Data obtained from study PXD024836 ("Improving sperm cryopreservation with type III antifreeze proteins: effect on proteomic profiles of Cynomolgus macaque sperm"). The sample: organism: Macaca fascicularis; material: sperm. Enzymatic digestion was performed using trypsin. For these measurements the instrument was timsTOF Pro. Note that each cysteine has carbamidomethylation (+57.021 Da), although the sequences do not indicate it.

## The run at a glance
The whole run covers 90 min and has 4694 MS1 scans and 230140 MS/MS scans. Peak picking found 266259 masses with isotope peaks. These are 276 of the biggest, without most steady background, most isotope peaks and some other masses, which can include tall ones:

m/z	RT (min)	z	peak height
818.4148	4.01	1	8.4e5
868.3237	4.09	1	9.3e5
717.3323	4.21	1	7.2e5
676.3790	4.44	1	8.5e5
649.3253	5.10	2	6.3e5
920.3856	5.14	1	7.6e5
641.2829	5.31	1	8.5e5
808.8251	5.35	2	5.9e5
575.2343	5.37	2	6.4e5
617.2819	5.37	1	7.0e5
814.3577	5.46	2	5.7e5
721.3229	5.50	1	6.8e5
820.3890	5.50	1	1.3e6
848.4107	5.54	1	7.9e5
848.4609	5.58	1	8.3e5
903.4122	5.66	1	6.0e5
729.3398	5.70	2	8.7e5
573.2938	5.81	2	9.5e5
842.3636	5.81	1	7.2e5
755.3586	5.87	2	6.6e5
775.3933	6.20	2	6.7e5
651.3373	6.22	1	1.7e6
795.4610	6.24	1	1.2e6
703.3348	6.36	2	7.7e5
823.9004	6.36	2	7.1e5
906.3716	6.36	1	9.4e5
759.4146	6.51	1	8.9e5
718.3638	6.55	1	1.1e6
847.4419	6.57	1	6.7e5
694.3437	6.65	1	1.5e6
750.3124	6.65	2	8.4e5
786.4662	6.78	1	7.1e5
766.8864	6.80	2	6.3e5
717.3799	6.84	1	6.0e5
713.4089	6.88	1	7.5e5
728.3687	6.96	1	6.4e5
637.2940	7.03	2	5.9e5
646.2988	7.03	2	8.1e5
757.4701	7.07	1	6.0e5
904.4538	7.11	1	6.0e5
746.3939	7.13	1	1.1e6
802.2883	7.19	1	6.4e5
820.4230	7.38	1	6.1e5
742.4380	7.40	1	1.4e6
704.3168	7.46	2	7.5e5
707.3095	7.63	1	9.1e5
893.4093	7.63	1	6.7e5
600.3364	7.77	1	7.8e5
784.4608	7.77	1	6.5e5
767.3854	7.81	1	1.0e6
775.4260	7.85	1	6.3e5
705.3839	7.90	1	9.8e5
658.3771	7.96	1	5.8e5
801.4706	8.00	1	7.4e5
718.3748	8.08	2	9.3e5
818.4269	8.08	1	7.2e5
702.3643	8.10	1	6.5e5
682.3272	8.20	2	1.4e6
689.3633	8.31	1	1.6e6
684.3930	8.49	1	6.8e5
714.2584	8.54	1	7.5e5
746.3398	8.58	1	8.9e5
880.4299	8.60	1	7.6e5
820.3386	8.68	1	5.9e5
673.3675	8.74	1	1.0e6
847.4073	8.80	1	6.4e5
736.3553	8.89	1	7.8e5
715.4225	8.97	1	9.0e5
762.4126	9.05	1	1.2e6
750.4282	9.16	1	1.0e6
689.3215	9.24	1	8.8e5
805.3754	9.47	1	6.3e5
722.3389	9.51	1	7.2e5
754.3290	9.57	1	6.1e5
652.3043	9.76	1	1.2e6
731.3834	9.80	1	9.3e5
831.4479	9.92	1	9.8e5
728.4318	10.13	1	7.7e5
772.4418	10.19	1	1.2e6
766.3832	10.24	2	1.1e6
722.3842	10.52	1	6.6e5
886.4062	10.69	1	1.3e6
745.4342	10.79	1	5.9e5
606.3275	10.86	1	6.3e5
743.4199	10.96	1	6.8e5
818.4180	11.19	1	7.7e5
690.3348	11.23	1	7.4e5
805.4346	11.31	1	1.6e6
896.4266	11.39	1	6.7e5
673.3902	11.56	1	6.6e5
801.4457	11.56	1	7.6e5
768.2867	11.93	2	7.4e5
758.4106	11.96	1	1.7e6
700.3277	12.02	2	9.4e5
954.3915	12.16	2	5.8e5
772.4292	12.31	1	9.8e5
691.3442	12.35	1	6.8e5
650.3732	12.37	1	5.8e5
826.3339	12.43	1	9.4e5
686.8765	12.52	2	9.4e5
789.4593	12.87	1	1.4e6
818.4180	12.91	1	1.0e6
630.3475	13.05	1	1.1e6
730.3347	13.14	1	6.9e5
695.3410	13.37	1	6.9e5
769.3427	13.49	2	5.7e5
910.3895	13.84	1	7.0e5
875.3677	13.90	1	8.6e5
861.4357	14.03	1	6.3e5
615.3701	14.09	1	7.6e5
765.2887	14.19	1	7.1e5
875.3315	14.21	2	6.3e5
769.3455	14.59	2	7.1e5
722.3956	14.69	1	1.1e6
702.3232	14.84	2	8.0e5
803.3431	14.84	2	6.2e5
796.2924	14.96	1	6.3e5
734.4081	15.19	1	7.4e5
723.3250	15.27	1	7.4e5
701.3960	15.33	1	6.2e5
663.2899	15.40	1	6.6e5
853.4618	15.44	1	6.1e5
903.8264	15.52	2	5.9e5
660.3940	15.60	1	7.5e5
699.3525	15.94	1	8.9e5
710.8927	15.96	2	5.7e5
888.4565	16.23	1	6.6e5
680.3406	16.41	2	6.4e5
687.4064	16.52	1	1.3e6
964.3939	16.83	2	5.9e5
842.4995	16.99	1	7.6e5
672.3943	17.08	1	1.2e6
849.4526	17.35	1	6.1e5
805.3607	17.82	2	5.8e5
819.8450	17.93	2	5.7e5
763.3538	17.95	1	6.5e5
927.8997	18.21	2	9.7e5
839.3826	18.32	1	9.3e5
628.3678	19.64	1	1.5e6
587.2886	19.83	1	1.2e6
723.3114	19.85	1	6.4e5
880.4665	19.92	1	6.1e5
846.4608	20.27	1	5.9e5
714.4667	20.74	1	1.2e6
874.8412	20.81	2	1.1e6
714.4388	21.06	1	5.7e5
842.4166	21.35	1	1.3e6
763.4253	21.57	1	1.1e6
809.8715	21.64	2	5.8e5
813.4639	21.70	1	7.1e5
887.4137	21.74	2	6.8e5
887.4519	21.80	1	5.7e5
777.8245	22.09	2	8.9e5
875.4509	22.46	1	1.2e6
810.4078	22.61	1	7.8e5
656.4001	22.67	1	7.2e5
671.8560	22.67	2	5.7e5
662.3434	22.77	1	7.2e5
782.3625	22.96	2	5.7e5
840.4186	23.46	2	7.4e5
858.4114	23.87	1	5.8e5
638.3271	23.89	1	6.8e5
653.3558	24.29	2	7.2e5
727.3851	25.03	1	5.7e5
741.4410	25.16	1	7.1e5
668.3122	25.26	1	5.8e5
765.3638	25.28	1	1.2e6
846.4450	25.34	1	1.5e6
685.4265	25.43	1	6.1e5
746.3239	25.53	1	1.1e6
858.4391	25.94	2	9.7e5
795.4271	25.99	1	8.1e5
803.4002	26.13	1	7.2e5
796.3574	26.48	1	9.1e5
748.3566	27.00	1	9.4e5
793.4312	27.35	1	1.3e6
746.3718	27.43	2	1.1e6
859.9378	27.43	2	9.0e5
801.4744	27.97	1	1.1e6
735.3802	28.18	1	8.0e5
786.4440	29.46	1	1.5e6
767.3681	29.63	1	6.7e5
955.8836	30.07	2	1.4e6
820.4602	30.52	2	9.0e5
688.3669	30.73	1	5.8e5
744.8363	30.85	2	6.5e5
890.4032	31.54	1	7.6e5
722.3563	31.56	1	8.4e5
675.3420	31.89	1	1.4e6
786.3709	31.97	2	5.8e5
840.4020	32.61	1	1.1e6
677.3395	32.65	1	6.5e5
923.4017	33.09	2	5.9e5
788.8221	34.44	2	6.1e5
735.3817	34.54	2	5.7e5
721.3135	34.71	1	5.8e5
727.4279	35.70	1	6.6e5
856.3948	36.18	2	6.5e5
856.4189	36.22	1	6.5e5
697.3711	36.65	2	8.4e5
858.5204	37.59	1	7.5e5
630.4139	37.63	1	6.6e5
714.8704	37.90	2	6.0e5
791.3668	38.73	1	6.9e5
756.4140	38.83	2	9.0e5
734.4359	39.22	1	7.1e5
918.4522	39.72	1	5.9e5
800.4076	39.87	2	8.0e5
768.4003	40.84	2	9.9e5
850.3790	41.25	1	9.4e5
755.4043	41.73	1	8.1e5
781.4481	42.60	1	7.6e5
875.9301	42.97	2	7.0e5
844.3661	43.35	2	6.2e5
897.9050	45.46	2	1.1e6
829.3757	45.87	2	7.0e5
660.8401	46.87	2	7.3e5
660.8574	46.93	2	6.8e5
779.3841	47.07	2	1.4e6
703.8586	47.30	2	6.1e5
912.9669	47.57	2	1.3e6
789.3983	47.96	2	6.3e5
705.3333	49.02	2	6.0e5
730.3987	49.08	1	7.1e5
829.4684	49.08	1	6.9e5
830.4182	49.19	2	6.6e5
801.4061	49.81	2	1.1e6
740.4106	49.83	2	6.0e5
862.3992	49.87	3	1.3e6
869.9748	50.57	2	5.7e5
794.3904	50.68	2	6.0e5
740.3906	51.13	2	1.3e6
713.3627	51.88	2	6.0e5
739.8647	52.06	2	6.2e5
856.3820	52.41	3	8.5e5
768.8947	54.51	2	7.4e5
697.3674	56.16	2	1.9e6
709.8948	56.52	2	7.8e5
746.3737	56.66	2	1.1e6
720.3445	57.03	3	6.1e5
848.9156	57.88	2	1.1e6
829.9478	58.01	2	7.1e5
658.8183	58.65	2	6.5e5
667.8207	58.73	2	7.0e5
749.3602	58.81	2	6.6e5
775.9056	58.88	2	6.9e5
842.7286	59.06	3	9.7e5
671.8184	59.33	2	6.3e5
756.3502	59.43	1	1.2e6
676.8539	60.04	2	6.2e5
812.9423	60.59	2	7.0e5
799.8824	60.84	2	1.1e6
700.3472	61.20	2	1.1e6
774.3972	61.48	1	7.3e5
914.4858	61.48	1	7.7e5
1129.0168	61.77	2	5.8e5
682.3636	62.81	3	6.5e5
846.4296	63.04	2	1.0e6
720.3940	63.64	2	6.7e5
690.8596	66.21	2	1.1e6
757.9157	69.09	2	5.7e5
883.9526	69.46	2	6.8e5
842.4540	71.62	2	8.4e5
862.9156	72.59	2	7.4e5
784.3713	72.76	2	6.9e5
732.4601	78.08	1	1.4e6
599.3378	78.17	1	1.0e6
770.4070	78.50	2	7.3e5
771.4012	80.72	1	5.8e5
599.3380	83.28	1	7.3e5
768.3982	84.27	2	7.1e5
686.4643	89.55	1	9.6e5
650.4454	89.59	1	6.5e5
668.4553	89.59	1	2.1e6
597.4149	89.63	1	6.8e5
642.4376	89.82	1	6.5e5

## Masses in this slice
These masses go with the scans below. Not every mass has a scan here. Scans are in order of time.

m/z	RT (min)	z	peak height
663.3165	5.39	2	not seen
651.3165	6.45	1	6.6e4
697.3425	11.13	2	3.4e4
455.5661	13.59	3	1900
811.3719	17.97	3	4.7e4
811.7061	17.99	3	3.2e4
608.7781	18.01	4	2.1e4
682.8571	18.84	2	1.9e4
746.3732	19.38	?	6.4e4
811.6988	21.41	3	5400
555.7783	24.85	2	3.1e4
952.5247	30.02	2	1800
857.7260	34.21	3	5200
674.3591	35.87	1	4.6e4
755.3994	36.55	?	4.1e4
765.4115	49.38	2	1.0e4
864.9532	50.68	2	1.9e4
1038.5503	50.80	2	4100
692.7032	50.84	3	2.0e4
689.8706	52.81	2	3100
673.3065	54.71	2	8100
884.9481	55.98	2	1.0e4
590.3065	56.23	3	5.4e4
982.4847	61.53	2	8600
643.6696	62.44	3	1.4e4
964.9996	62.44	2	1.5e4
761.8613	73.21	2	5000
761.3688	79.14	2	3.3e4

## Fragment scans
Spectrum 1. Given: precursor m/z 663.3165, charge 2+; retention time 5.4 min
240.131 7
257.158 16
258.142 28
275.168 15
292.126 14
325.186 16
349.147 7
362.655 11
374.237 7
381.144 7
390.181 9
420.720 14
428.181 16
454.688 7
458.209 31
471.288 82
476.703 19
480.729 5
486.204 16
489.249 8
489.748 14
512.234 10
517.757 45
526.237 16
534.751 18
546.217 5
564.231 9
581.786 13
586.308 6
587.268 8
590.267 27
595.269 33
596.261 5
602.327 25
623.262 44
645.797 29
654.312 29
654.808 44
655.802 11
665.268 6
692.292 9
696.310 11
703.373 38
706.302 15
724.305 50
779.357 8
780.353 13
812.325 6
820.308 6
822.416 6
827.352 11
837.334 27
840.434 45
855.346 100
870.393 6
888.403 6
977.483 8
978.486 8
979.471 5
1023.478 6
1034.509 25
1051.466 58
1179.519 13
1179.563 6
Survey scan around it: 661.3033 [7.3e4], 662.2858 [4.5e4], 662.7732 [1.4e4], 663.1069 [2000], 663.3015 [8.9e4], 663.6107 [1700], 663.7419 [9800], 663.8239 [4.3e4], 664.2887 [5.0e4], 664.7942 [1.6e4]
Fragment annotation: y2-H2O = 257.158, y2-NH3 = 258.142, y2 = 275.168, b2 = 292.126, PVQ internal = 325.186, b3 = 349.147, b6²⁺ = 362.655, y3 = 374.237, y7²⁺ = 420.720, b7²⁺ = 428.181, a4 = 458.209, y4 = 471.288, b8²⁺ = 476.703, y8-NH3²⁺ = 480.729, b4 = 486.204, y8²⁺ = 489.249, y9²⁺ = 517.757, b9²⁺ = 526.237, y10²⁺ = 581.786, b10²⁺ = 590.267, a5 = 595.269, y5 = 602.327, b5 = 623.262, precursor-H2O²⁺ = 654.312, precursor-NH3²⁺ = 654.808, a6 = 696.310, y6 = 703.373, b6-H2O = 706.302, b6 = 724.305, y7-H2O = 822.416, a7 = 827.352, b7-H2O = 837.334, y7 = 840.434, b7 = 855.346, y8 = 977.483, y8+i = 978.486, a9 = 1023.478, y9 = 1034.509, b9 = 1051.466, b10 = 1179.519
Peptide matches:
- YQGHHTMPVQK [0.99]

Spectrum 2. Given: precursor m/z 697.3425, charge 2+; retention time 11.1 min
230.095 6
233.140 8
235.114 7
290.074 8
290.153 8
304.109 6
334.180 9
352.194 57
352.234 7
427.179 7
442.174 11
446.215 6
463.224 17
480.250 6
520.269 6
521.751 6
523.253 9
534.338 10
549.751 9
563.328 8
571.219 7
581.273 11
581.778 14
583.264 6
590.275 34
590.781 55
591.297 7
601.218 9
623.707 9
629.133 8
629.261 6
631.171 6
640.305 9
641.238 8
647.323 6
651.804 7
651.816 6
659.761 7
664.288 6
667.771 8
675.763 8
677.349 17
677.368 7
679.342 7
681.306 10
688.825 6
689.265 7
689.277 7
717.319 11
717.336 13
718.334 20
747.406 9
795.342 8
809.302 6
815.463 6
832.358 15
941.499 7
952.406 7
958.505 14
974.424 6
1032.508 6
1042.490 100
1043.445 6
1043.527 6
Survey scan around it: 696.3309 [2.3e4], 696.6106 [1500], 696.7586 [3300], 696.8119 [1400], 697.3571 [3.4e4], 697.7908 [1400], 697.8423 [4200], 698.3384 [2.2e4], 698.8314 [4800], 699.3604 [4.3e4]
Fragment annotation: b3-H2O = 334.180, b3 = 352.194, HPLD internal = 463.224, y9²⁺ = 521.751, y10-H2O²⁺ = 581.273, y10-NH3²⁺ = 581.778, y10²⁺ = 590.275, b6 = 677.368, PLDPEE internal = 681.306, precursor-NH3²⁺ = 688.825, y6 = 717.336, y7 = 832.358, b9 = 1032.508, y9 = 1042.490
Peptide matches:
- TLHPLDPEENTK [0.70]

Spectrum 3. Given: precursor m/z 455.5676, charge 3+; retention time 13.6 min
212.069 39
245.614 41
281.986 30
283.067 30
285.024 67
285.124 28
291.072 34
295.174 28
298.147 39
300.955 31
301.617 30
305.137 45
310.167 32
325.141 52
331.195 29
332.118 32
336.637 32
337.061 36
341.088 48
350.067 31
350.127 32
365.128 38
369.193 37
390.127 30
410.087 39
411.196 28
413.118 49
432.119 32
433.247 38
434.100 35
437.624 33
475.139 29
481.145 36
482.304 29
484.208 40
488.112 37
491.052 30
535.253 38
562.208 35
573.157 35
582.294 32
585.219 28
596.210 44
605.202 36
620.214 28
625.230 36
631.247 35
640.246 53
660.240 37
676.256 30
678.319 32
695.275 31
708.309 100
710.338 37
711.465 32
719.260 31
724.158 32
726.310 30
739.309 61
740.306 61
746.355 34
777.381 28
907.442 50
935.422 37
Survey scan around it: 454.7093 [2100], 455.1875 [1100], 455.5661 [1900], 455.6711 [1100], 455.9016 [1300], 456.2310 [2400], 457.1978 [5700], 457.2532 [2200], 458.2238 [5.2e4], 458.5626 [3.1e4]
Fragment annotation: y3 = 331.195, b7²⁺ = 411.196, b4 = 433.247, y9²⁺ = 535.253, b6 = 708.309, a8 = 907.442, b8 = 935.422
Peptide matches:
- PVVHCDINVPSK [0.60]

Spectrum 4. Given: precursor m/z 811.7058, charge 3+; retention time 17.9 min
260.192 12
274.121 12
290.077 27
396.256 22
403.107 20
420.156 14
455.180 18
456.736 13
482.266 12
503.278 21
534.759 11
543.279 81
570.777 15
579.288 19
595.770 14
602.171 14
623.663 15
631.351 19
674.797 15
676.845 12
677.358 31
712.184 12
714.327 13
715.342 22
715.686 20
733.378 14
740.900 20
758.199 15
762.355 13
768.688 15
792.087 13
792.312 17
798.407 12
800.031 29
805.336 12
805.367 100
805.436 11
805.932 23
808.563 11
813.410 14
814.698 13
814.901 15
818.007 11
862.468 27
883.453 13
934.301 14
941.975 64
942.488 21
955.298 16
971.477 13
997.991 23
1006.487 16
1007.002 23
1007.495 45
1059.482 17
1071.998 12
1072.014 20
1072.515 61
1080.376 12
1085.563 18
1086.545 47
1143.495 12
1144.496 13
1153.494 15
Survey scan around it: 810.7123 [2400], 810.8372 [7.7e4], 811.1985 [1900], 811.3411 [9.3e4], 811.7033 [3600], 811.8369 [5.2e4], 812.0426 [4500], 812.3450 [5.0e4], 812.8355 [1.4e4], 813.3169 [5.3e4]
Fragment annotation: y2 = 260.192, b2 = 290.077, b3-H2O = 403.107, y4 = 503.278, y9-H2O²⁺ = 534.759, y10-NH3²⁺ = 570.777, y10²⁺ = 579.288, y12²⁺ = 677.358, y14²⁺ = 805.932, y15²⁺ = 862.468, b7-H2O = 934.301, y16²⁺ = 942.488, y8-H2O = 971.477, y17-H2O²⁺ = 997.991, y17²⁺ = 1007.002, y17²⁺+i = 1007.495, y18²⁺ = 1072.515, y9 = 1086.545
Peptide matches:
- ECMECLEKPVAPQN(+0.98)DKNEIK [0.25]
- ECMECLEKPVAPQ(+0.98)NDKNEIK [0.20]
- ECMECLEKPVAPQNDKNEIK isolated at M+1 [0.10]
- ECMECLEKPVAPQNDKN(+0.98)EIK [0.10]

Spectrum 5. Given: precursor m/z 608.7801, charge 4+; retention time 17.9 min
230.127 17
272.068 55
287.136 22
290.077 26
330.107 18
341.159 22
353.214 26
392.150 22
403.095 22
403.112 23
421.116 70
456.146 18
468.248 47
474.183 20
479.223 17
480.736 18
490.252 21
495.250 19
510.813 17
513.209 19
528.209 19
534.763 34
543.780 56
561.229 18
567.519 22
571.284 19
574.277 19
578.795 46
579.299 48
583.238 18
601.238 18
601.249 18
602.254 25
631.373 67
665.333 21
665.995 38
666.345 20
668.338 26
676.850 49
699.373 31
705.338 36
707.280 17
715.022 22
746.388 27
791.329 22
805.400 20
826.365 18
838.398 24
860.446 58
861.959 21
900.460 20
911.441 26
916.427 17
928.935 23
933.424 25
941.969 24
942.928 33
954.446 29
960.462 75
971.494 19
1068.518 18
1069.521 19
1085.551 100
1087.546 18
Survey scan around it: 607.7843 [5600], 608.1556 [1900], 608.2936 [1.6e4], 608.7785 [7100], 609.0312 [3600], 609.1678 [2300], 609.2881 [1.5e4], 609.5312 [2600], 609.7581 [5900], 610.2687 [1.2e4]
Fragment annotation: b2-H2O = 272.068, b2 = 290.077, b3-H2O = 403.112, b3 = 421.116, y9-NH3²⁺ = 534.763, y10²⁺ = 578.795, y10²⁺+i = 579.299, y5 = 631.373, y12-NH3²⁺ = 668.338, y12²⁺ = 676.850, y18³⁺ = 715.022, y6 = 746.388, y7 = 860.446, y15²⁺ = 861.959, y16²⁺ = 941.969, y9-NH3 = 1068.518, y9-NH3+i = 1069.521, y9 = 1085.551
Peptide matches:
- ECMECLEKPVAPQNDKNEIK [0.90]

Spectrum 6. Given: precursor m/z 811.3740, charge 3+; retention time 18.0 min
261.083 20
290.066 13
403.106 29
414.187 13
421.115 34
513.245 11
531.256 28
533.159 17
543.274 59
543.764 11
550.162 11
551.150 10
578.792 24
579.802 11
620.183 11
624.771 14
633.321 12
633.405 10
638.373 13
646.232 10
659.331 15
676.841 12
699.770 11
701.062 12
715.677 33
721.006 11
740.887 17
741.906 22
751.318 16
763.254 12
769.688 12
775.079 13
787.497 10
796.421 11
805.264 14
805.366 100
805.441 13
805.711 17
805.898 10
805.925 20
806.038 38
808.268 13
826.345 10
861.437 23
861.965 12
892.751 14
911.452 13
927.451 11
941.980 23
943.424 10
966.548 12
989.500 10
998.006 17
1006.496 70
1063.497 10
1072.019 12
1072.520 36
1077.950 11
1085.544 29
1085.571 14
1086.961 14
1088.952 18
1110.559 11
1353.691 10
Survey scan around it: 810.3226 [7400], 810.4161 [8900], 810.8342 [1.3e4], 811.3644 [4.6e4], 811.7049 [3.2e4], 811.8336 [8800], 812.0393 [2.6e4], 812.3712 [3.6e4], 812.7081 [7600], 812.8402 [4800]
Same neutral mass as scan 5, at another charge and at about the same time. Recurring here: that scan's b3, y9, y10²⁺, y15²⁺ and y16²⁺.
Fragment annotation: b3-H2O = 403.106, b3 = 421.115, CLEK internal = 531.256, y9²⁺ = 543.274, b4 = 550.162, y10²⁺ = 578.792, y14-H2O²⁺ = 796.421, b6-H2O = 805.264, precursor-H2O³⁺ = 805.366, y14²⁺ = 805.441, precursor-NH3³⁺ = 805.711, precursor-NH3³⁺+i = 806.038, y15²⁺ = 861.965, y16²⁺ = 941.980, y17-NH3²⁺ = 998.006, y17²⁺ = 1006.496, y18-NH3²⁺ = 1063.497, y18²⁺ = 1072.019, b18-H2O²⁺ = 1077.950, y9 = 1085.571, b18²⁺ = 1086.961
Peptide matches:
- ECMECLEKPVAPQNDKNEIK [0.90]

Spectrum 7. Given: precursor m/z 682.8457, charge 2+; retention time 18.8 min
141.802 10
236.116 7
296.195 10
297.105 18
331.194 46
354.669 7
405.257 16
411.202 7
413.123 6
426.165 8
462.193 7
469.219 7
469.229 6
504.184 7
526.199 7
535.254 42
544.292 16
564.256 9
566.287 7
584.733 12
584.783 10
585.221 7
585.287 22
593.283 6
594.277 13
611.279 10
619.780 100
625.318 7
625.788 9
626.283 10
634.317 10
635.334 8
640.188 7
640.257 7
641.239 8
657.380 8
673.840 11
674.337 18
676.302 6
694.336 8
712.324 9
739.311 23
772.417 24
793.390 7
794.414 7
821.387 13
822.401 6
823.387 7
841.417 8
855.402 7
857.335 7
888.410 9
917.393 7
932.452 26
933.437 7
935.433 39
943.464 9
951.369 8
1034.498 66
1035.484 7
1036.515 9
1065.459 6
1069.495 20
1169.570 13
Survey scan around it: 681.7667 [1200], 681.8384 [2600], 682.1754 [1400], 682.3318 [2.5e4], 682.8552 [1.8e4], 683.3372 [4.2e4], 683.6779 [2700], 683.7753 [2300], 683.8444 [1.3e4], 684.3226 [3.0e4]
Fragment annotation: b3 = 296.195, y3 = 331.194, b7²⁺ = 411.202, HCD internal = 413.123, y9²⁺ = 535.254, b10²⁺ = 566.287, y10²⁺ = 584.783, b5 = 593.283, y11-H2O²⁺ = 625.318, y11²⁺ = 634.317, y6 = 657.380, precursor-H2O²⁺ = 673.840, precursor-NH3²⁺ = 674.337, y7 = 772.417, b7 = 821.387, y8 = 932.452, b8 = 935.433, b9 = 1034.498, y9 = 1069.495
Peptide matches:
- PVVHCDINVPSK [0.99]

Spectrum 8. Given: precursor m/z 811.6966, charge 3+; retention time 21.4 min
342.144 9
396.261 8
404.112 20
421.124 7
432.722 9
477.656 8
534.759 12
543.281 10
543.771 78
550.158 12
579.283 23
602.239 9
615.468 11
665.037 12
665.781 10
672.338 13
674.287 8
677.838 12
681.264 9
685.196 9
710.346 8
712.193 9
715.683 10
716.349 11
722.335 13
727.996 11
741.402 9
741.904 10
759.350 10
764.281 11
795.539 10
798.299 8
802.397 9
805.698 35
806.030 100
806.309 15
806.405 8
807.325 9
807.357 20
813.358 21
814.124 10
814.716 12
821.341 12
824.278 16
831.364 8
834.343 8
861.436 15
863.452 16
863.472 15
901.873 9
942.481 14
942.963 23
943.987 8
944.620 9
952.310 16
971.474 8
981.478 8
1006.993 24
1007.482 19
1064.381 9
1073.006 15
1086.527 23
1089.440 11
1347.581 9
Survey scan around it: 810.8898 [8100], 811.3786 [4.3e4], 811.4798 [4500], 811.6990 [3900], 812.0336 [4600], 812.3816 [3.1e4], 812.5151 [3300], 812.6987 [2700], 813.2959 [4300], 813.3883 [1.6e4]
Fragment annotation: KPVA internal = 396.261, b3 = 421.124, y9-H2O²⁺ = 534.759, y9²⁺ = 543.771, b4 = 550.158, y10²⁺ = 579.283, b11-NH3²⁺ = 665.781, b11²⁺ = 674.287, y13²⁺ = 741.402, y13²⁺+i = 741.904, precursor-H2O³⁺ = 805.698, precursor-NH3³⁺ = 806.030, y7 = 861.436, y16²⁺ = 942.481, b7 = 952.310, y8-H2O = 971.474, y17²⁺ = 1006.993, y9 = 1086.527, b11 = 1347.581
Peptide matches:
- ECMECLEKPVAPQNDKN(+0.98)EIK [0.30]
- ECMECLEKPVAPQN(+0.98)DKNEIK [0.20]
Same sequence; the site is what is uncertain.

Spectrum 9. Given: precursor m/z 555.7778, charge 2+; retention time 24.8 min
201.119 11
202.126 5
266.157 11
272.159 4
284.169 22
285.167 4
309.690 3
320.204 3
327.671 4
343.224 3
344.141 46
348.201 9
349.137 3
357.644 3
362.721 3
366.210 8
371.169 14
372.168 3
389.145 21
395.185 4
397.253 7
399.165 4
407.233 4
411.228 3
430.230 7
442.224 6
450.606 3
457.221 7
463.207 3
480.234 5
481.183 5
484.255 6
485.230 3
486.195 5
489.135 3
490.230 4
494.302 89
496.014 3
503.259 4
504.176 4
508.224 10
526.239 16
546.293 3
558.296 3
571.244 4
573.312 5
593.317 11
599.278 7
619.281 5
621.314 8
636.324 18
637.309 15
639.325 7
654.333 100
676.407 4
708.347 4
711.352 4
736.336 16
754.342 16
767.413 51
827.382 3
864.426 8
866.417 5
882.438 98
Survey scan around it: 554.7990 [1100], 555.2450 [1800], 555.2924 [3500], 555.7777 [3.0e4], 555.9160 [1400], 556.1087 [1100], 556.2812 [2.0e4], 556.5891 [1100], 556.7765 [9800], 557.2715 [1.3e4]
Fragment annotation: a2 = 201.119, y2-H2O = 266.157, y2 = 284.169, y5²⁺ = 327.671, b3 = 344.141, PLH internal = 348.201, ICP internal = 371.169, DIC internal = 389.145, y3 = 397.253, b4 = 457.221, ICPL internal = 484.255, DICP internal = 486.195, y4 = 494.302, CPLH internal = 508.224, y5-NH3 = 637.309, y5 = 654.333, y6 = 767.413, b7 = 827.382, y7-H2O = 864.426, y7 = 882.438
Peptide matches:
- DLDICPLHK [0.99]

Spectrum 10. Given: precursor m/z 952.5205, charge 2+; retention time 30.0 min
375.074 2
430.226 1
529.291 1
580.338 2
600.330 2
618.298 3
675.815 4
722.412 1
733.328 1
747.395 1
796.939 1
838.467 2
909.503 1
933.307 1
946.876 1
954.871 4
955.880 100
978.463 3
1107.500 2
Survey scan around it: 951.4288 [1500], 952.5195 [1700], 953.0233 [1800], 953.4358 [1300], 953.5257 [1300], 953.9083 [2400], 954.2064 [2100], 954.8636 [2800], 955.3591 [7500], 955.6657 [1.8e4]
Fragment annotation: b7 = 580.338, b9 = 722.412, y10 = 838.467, y11 = 909.503
Peptide matches:
- VAAAPVAAATTAAPAAAAAAPAK [0.60]

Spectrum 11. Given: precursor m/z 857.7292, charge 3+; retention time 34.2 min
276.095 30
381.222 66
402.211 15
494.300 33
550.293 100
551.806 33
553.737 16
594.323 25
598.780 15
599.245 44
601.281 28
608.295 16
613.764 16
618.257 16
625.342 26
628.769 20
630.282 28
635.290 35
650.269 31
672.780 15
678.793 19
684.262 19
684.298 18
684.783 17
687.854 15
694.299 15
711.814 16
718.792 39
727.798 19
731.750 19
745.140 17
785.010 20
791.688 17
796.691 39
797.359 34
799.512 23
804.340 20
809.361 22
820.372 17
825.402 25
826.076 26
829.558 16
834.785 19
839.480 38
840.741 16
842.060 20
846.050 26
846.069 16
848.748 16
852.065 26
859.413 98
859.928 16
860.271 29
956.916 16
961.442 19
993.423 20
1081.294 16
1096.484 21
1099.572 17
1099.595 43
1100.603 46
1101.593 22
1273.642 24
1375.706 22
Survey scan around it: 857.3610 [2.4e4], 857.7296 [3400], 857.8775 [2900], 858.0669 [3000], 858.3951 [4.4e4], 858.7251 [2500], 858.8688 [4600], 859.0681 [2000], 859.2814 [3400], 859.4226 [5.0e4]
Fragment annotation: y3 = 381.222, y4 = 494.300, y9²⁺ = 550.293, b10²⁺ = 599.245, y5 = 625.342, b12-H2O²⁺ = 684.298, b12-NH3²⁺ = 684.783, y12²⁺ = 687.854, b13-H2O²⁺ = 727.798, y7 = 839.480, precursor-NH3³⁺ = 852.065, y9 = 1099.595, y9+i = 1100.603, y11 = 1273.642
Peptide matches:
- LAQT(+79.97)ASKECQTSSPYTIMLPHK [0.50]
- LAQTAS(+79.97)KECQTSSPYTIMLPHK [0.30]
Same sequence; the site is what is uncertain.

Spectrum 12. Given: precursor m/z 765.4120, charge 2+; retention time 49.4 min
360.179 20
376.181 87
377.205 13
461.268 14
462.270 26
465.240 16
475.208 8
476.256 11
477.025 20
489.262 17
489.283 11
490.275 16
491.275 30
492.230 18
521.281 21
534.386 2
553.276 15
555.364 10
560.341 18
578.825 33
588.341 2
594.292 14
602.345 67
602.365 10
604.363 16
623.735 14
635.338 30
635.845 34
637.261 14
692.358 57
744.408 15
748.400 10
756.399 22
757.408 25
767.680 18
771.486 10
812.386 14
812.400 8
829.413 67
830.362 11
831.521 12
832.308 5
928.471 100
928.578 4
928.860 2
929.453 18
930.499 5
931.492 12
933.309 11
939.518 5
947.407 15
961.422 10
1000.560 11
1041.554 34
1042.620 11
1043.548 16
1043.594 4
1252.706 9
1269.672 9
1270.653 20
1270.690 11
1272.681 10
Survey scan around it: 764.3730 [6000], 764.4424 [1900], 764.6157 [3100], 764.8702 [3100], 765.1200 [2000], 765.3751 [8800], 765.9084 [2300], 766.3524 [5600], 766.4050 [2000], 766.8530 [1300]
Fragment annotation: y3-NH3 = 360.179, b3 = 376.181, y3 = 377.205, a4 = 461.268, y4-NH3 = 475.208, b4 = 489.262, y4 = 492.230, y9²⁺ = 521.281, b5 = 602.345, y11²⁺ = 635.338, y11²⁺+i = 635.845, y6 = 692.358, precursor-H2O²⁺ = 756.399, y7-NH3 = 812.386, y7 = 829.413, y8 = 928.471, b8 = 939.518, y9 = 1041.554, y11 = 1269.672
Peptide matches:
- FIDILVHTVDTTR [0.99]

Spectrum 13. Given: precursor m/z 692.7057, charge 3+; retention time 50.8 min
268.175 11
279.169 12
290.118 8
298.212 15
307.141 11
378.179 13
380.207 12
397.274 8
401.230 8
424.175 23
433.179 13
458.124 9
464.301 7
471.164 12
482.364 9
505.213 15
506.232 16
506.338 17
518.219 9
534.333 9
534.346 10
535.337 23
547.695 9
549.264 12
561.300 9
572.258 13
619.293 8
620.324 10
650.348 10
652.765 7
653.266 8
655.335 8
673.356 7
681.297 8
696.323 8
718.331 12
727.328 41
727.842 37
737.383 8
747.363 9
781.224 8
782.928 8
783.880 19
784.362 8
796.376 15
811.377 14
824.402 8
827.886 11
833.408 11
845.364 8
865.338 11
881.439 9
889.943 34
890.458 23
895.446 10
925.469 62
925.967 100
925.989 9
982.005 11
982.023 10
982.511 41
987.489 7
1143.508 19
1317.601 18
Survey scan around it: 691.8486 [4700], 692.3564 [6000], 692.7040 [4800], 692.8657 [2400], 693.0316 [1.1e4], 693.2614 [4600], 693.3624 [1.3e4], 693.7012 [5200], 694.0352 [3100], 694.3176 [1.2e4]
Fragment annotation: y2-NH3 = 290.118, b3 = 298.212, y2 = 307.141, y3 = 378.179, LALV internal = 397.274, y4 = 506.232, y12-H2O²⁺ = 718.331, y12²⁺ = 727.328, y6 = 747.363, y13²⁺ = 783.880, y14-H2O²⁺ = 824.402, y14²⁺ = 833.408, y15-NH3²⁺ = 881.439, y15²⁺ = 889.943, y16²⁺ = 925.469, y16²⁺+i = 925.967, y17²⁺ = 982.023
Peptide matches:
- LLALVIHPEEDVQIQACK [0.99]

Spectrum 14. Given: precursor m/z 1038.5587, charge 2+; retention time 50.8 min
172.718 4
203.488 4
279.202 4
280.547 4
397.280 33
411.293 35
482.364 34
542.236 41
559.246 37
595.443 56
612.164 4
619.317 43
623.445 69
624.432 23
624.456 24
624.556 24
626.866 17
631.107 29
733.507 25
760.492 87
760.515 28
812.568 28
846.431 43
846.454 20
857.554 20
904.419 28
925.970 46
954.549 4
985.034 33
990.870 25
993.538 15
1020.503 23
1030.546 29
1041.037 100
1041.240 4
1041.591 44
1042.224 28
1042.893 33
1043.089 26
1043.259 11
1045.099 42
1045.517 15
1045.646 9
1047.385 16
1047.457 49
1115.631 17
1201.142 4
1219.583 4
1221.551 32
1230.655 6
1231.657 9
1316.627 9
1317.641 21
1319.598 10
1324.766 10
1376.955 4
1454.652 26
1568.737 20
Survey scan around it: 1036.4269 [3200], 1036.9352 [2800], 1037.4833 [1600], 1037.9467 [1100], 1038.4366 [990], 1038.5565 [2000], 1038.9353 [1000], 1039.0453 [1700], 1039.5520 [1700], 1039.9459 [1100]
Fragment annotation: b4 = 411.293, y5 = 619.317, b6 = 623.445, b7 = 760.515, y7 = 846.454, b8 = 857.554, b10 = 1115.631, y10 = 1219.583, b11 = 1230.655, y11 = 1316.627
Peptide matches:
- LLALVIHPEEDVQIQACK [0.90]

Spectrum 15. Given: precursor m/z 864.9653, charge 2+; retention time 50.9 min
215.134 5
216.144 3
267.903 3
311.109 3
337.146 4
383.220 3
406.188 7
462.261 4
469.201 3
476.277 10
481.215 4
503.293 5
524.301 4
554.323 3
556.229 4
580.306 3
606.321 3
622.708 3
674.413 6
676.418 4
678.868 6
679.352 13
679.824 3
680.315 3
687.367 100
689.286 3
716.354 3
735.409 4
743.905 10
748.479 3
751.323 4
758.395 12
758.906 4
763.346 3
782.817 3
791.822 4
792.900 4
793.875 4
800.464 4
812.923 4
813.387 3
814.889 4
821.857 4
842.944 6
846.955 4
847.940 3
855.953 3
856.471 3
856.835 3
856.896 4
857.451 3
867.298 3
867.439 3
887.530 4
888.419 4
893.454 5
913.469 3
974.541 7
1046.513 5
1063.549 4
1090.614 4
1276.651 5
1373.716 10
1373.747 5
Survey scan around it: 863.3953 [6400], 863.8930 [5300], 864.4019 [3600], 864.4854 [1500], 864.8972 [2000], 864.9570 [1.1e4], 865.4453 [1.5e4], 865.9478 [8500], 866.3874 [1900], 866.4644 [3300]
Fragment annotation: y4 = 476.277, b5 = 554.323, y6 = 674.413, y13-NH3²⁺ = 678.868, y13²⁺ = 687.367, y14-NH3²⁺ = 735.409, y14²⁺ = 743.905, y15²⁺ = 800.464, precursor-NH3²⁺ = 856.471, y8 = 887.530, y13 = 1373.747
Peptide matches:
- ELIPTSNSNVVVSLTR [0.90]

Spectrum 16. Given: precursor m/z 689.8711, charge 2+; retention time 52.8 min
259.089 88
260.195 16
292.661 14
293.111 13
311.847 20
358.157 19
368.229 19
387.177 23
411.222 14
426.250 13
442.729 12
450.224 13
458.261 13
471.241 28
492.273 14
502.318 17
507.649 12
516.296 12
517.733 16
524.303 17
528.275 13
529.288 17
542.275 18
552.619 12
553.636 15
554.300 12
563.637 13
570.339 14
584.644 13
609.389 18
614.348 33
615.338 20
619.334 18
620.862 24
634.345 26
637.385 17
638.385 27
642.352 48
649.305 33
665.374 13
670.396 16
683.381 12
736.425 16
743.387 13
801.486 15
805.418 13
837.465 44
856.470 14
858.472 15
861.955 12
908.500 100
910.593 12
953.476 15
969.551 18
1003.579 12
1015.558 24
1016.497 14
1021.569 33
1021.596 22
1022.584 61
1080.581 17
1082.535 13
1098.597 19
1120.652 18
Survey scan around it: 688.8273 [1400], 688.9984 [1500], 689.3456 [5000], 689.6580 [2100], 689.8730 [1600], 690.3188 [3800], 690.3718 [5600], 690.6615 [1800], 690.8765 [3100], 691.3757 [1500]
Fragment annotation: b2 = 259.089, y2 = 260.195, b3 = 358.157, b4 = 471.241, y4 = 502.318, b5 = 542.275, y5 = 665.374, y6 = 736.425, y7 = 837.465, y8 = 908.500, y9-H2O = 1003.579, y9 = 1021.596, y10 = 1120.652
Peptide matches:
- EEVIATAYEIIK [0.99]

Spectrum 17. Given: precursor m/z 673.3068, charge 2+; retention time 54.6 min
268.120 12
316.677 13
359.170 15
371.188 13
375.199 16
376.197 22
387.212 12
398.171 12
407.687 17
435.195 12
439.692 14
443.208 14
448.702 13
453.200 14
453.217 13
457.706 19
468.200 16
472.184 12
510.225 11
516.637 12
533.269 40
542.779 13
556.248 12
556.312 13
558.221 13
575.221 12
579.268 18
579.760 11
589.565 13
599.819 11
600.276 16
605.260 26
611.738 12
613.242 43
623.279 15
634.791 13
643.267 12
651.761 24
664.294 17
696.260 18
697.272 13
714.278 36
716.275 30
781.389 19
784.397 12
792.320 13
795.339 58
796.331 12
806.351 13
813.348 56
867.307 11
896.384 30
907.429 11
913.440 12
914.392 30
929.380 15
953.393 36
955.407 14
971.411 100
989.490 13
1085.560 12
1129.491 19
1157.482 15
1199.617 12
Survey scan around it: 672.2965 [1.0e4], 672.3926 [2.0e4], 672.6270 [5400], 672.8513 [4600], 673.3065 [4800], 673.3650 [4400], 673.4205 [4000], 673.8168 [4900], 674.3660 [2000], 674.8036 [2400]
Fragment annotation: y3 = 375.199, b7-H2O²⁺ = 398.171, b4-H2O = 435.195, b8-H2O²⁺ = 448.702, b4 = 453.217, b8²⁺ = 457.706, y5 = 533.269, b5 = 613.242, precursor-H2O²⁺ = 664.294, b6-H2O = 696.260, b6 = 714.278, b7-H2O = 795.339, b7 = 813.348, b8-H2O = 896.384, b8 = 914.392, b9-H2O = 953.393, b9 = 971.411, a10 = 1129.491, b10 = 1157.482
Peptide matches:
- DHSLCTVTGWGL [0.99]

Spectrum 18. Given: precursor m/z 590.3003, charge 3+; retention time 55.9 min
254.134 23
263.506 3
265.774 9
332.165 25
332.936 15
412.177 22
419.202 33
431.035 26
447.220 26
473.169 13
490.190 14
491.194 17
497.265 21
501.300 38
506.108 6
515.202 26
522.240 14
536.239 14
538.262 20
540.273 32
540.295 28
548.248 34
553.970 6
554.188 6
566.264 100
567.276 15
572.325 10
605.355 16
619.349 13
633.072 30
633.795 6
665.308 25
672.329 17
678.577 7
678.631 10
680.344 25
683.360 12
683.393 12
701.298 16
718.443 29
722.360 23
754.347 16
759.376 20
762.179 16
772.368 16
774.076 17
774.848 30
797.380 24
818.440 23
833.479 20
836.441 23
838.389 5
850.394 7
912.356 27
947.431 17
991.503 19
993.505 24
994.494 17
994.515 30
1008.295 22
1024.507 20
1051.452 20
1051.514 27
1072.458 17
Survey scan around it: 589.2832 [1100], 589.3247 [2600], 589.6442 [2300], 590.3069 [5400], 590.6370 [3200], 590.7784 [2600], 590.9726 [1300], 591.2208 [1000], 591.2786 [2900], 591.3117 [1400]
Fragment annotation: b6²⁺ = 332.165, y8²⁺ = 497.265, b5-H2O = 548.248, b5 = 566.264, y5 = 605.355, y6 = 718.443, b7-NH3 = 759.376, y7 = 833.479, y8 = 993.505, y8+i = 994.515, b9 = 1051.452
Peptide matches:
- HVNTNPLCDLTPIFK [0.90]

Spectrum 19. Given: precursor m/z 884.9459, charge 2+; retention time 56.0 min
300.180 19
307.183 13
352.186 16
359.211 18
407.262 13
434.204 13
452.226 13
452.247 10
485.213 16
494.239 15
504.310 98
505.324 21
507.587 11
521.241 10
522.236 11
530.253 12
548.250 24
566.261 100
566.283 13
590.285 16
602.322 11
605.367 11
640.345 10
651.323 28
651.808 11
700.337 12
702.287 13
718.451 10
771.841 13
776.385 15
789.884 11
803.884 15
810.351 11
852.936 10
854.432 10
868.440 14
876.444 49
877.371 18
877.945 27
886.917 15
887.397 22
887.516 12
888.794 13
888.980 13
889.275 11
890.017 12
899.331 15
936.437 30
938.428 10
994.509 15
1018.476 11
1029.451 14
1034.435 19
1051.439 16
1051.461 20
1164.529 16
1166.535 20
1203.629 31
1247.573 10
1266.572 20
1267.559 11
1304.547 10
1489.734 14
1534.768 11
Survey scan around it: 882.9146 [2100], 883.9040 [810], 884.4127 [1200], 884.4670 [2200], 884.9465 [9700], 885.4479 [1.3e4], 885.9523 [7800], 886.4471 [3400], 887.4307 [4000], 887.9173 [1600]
The same neutral mass as scan 18, in a different charge state and at about the same time. Recurring here: scan 18's b5, b9, y5 and y6.
Fragment annotation: y3 = 407.262, b4-H2O = 434.204, b4 = 452.226, NPLC internal = 485.213, y4 = 504.310, b5-H2O = 548.250, b5 = 566.261, y10²⁺ = 602.322, y5 = 605.367, y6 = 718.451, b7 = 776.385, precursor-NH3²⁺ = 876.444, b8 = 936.437, b9-NH3 = 1034.435, b9 = 1051.461, b10 = 1164.529, y10 = 1203.629, b11-H2O = 1247.573
Peptide matches:
- HVNTNPLCDLTPIFK [0.99]

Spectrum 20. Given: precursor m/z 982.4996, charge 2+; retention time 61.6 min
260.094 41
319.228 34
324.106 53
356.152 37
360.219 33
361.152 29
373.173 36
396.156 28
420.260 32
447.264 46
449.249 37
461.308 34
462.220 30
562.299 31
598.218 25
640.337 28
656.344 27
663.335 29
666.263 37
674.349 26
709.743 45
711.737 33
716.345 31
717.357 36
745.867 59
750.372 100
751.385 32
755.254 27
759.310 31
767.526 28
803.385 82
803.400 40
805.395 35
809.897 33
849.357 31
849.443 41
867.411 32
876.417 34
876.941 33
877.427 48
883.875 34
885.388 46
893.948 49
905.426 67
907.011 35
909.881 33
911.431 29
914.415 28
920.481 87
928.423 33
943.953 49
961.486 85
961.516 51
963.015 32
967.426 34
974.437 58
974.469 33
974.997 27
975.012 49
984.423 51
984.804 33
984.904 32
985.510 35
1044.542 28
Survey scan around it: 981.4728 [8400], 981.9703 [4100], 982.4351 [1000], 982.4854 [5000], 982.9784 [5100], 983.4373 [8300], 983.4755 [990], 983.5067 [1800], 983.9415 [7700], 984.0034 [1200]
Fragment annotation: b4 = 447.264, y6 = 663.335, y7 = 750.372, y8 = 849.443, y16-H2O²⁺ = 867.411, y16²⁺ = 876.417, y9 = 920.481, b9 = 1044.542
Peptide matches:
- IVFSPEEAK(+43.01)AVSSQMIGK [0.40]

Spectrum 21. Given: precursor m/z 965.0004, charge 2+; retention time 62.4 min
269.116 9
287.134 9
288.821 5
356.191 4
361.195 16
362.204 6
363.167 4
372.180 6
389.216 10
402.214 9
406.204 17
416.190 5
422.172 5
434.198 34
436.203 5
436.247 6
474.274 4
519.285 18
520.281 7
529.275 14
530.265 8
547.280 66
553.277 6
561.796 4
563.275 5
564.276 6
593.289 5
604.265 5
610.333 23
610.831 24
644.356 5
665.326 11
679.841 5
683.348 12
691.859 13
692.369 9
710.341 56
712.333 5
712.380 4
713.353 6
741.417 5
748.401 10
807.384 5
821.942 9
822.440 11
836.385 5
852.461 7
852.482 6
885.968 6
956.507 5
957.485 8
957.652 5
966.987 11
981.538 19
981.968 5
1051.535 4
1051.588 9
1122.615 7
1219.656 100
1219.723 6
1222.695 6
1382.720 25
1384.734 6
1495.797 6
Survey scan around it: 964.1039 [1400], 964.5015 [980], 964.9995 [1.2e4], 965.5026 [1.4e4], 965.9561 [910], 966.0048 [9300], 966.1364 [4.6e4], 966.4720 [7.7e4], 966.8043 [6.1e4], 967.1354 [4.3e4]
Fragment annotation: b3 = 287.134, y2 = 361.195, QFL internal = 389.216, a4 = 406.204, b4-H2O = 416.190, b4 = 434.198, y3 = 474.274, a5 = 519.285, b5-H2O = 529.275, b5-NH3 = 530.265, b5 = 547.280, y9²⁺ = 561.796, y10²⁺ = 610.333, y10²⁺+i = 610.831, y11-NH3²⁺ = 683.348, y11²⁺ = 691.859, b6 = 710.341, y12²⁺ = 748.401, b7 = 807.384, y13²⁺ = 821.942, y13²⁺+i = 822.440, y6 = 852.482, y14²⁺ = 885.968, precursor-NH3²⁺ = 956.507, y8 = 1051.588, y9 = 1122.615, y10 = 1219.656, y11 = 1382.720, y12 = 1495.797
Peptide matches:
- SAQFLYPAAQLQHLWR [0.99]

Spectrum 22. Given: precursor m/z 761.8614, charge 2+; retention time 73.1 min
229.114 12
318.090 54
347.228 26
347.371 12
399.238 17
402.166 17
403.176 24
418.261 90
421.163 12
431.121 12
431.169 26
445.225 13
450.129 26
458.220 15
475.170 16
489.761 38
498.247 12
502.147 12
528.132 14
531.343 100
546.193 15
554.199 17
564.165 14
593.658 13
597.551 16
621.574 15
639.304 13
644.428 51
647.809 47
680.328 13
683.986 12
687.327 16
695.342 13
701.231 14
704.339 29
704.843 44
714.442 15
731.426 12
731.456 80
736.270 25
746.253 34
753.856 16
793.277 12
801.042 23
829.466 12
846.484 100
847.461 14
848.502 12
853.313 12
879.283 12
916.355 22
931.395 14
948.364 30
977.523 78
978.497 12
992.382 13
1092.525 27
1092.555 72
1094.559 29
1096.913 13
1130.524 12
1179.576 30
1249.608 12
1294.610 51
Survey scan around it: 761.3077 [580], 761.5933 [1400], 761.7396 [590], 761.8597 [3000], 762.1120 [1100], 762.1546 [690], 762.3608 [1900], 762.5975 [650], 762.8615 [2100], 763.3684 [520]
Fragment annotation: b2 = 229.114, N(+0.98)SD internal = 318.090, y3 = 347.228, a4 = 403.176, y4 = 418.261, b4 = 431.169, y5 = 531.343, b5 = 546.193, y12-NH3²⁺ = 639.304, y6 = 644.428, y12²⁺ = 647.809, y13-H2O²⁺ = 695.342, y13²⁺ = 704.339, y13²⁺+i = 704.843, y7-NH3 = 714.442, y7 = 731.456, y8-NH3 = 829.466, y8 = 846.484, b8 = 879.283, y9 = 977.523, b9 = 992.382, y10 = 1092.555, y11 = 1179.576, y12 = 1294.610
Peptide matches:
- DLN(+0.98)SDMDSILASLK [0.99]

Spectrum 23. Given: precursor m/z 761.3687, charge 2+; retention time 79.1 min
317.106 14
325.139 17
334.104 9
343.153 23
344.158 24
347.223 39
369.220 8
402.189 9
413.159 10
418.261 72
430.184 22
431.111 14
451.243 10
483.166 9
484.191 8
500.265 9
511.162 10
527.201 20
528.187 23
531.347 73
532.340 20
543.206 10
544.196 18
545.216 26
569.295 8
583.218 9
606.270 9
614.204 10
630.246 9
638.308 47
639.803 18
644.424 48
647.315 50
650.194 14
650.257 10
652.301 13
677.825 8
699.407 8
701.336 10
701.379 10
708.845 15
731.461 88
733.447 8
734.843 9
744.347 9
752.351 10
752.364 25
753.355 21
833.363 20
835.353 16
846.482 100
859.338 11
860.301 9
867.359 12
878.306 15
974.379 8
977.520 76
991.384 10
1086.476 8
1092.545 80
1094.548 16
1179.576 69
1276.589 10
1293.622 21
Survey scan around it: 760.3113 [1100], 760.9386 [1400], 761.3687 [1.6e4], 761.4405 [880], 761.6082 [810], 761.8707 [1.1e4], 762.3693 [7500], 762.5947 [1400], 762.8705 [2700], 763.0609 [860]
Compared with scan 22, the neutral mass is about 0.99 Da lighter. The peaks in common include scan 22's y4, y5, y6, y7, y8, y9, y10 and y11. Moved by the same mass: scan 22's b4 to 430.184, b5 to 545.216, b8 to 878.306, b9 to 991.384, y12 to 1293.622.
Fragment annotation: NSD internal = 317.106, SDM internal = 334.104, b3 = 343.153, y3 = 347.223, b4-NH3 = 413.159, y4 = 418.261, b4 = 430.184, b5-H2O = 527.201, b5-NH3 = 528.187, y5 = 531.347, b5 = 545.216, y12-H2O²⁺ = 638.308, y6 = 644.424, y12²⁺ = 647.315, y7 = 731.461, precursor-H2O²⁺ = 752.364, y8 = 846.482, b8-H2O = 860.301, b8 = 878.306, b9-NH3 = 974.379, y9 = 977.520, b9 = 991.384, b10-H2O = 1086.476, y10 = 1092.545, y11 = 1179.576, y12-NH3 = 1276.589, y12 = 1293.622
Peptide matches:
- DLNSDMDSILASLK [0.99]

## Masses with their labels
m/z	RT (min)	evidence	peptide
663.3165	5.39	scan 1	YQGHHTMPVQK
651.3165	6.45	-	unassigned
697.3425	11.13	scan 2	TLHPLDPEENTK (uncertain)
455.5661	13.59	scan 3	PVVHCDINVPSK (uncertain)
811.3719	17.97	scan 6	ECMECLEKPVAPQNDKNEIK
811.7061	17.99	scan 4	ECMECLEKPVAPQN(+0.98)DKNEIK (only a guess)
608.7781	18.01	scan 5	ECMECLEKPVAPQNDKNEIK
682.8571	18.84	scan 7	PVVHCDINVPSK
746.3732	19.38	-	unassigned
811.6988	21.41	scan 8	ECMECLEKPVAPQNDKN(+0.98)EIK (only a guess)
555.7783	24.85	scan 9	DLDICPLHK
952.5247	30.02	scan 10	VAAAPVAAATTAAPAAAAAAPAK (uncertain)
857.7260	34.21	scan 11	LAQT(+79.97)ASKECQTSSPYTIMLPHK (only a guess)
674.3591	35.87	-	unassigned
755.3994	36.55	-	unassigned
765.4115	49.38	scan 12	FIDILVHTVDTTR
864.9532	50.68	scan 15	ELIPTSNSNVVVSLTR
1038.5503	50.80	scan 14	LLALVIHPEEDVQIQACK
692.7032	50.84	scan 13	LLALVIHPEEDVQIQACK
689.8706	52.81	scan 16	EEVIATAYEIIK
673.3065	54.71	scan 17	DHSLCTVTGWGL
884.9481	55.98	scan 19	HVNTNPLCDLTPIFK
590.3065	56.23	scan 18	HVNTNPLCDLTPIFK
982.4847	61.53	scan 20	IVFSPEEAK(+43.01)AVSSQMIGK (only a guess)
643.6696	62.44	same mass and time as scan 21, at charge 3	SAQFLYPAAQLQHLWR
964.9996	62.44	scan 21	SAQFLYPAAQLQHLWR
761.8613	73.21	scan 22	DLN(+0.98)SDMDSILASLK
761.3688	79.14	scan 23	DLNSDMDSILASLK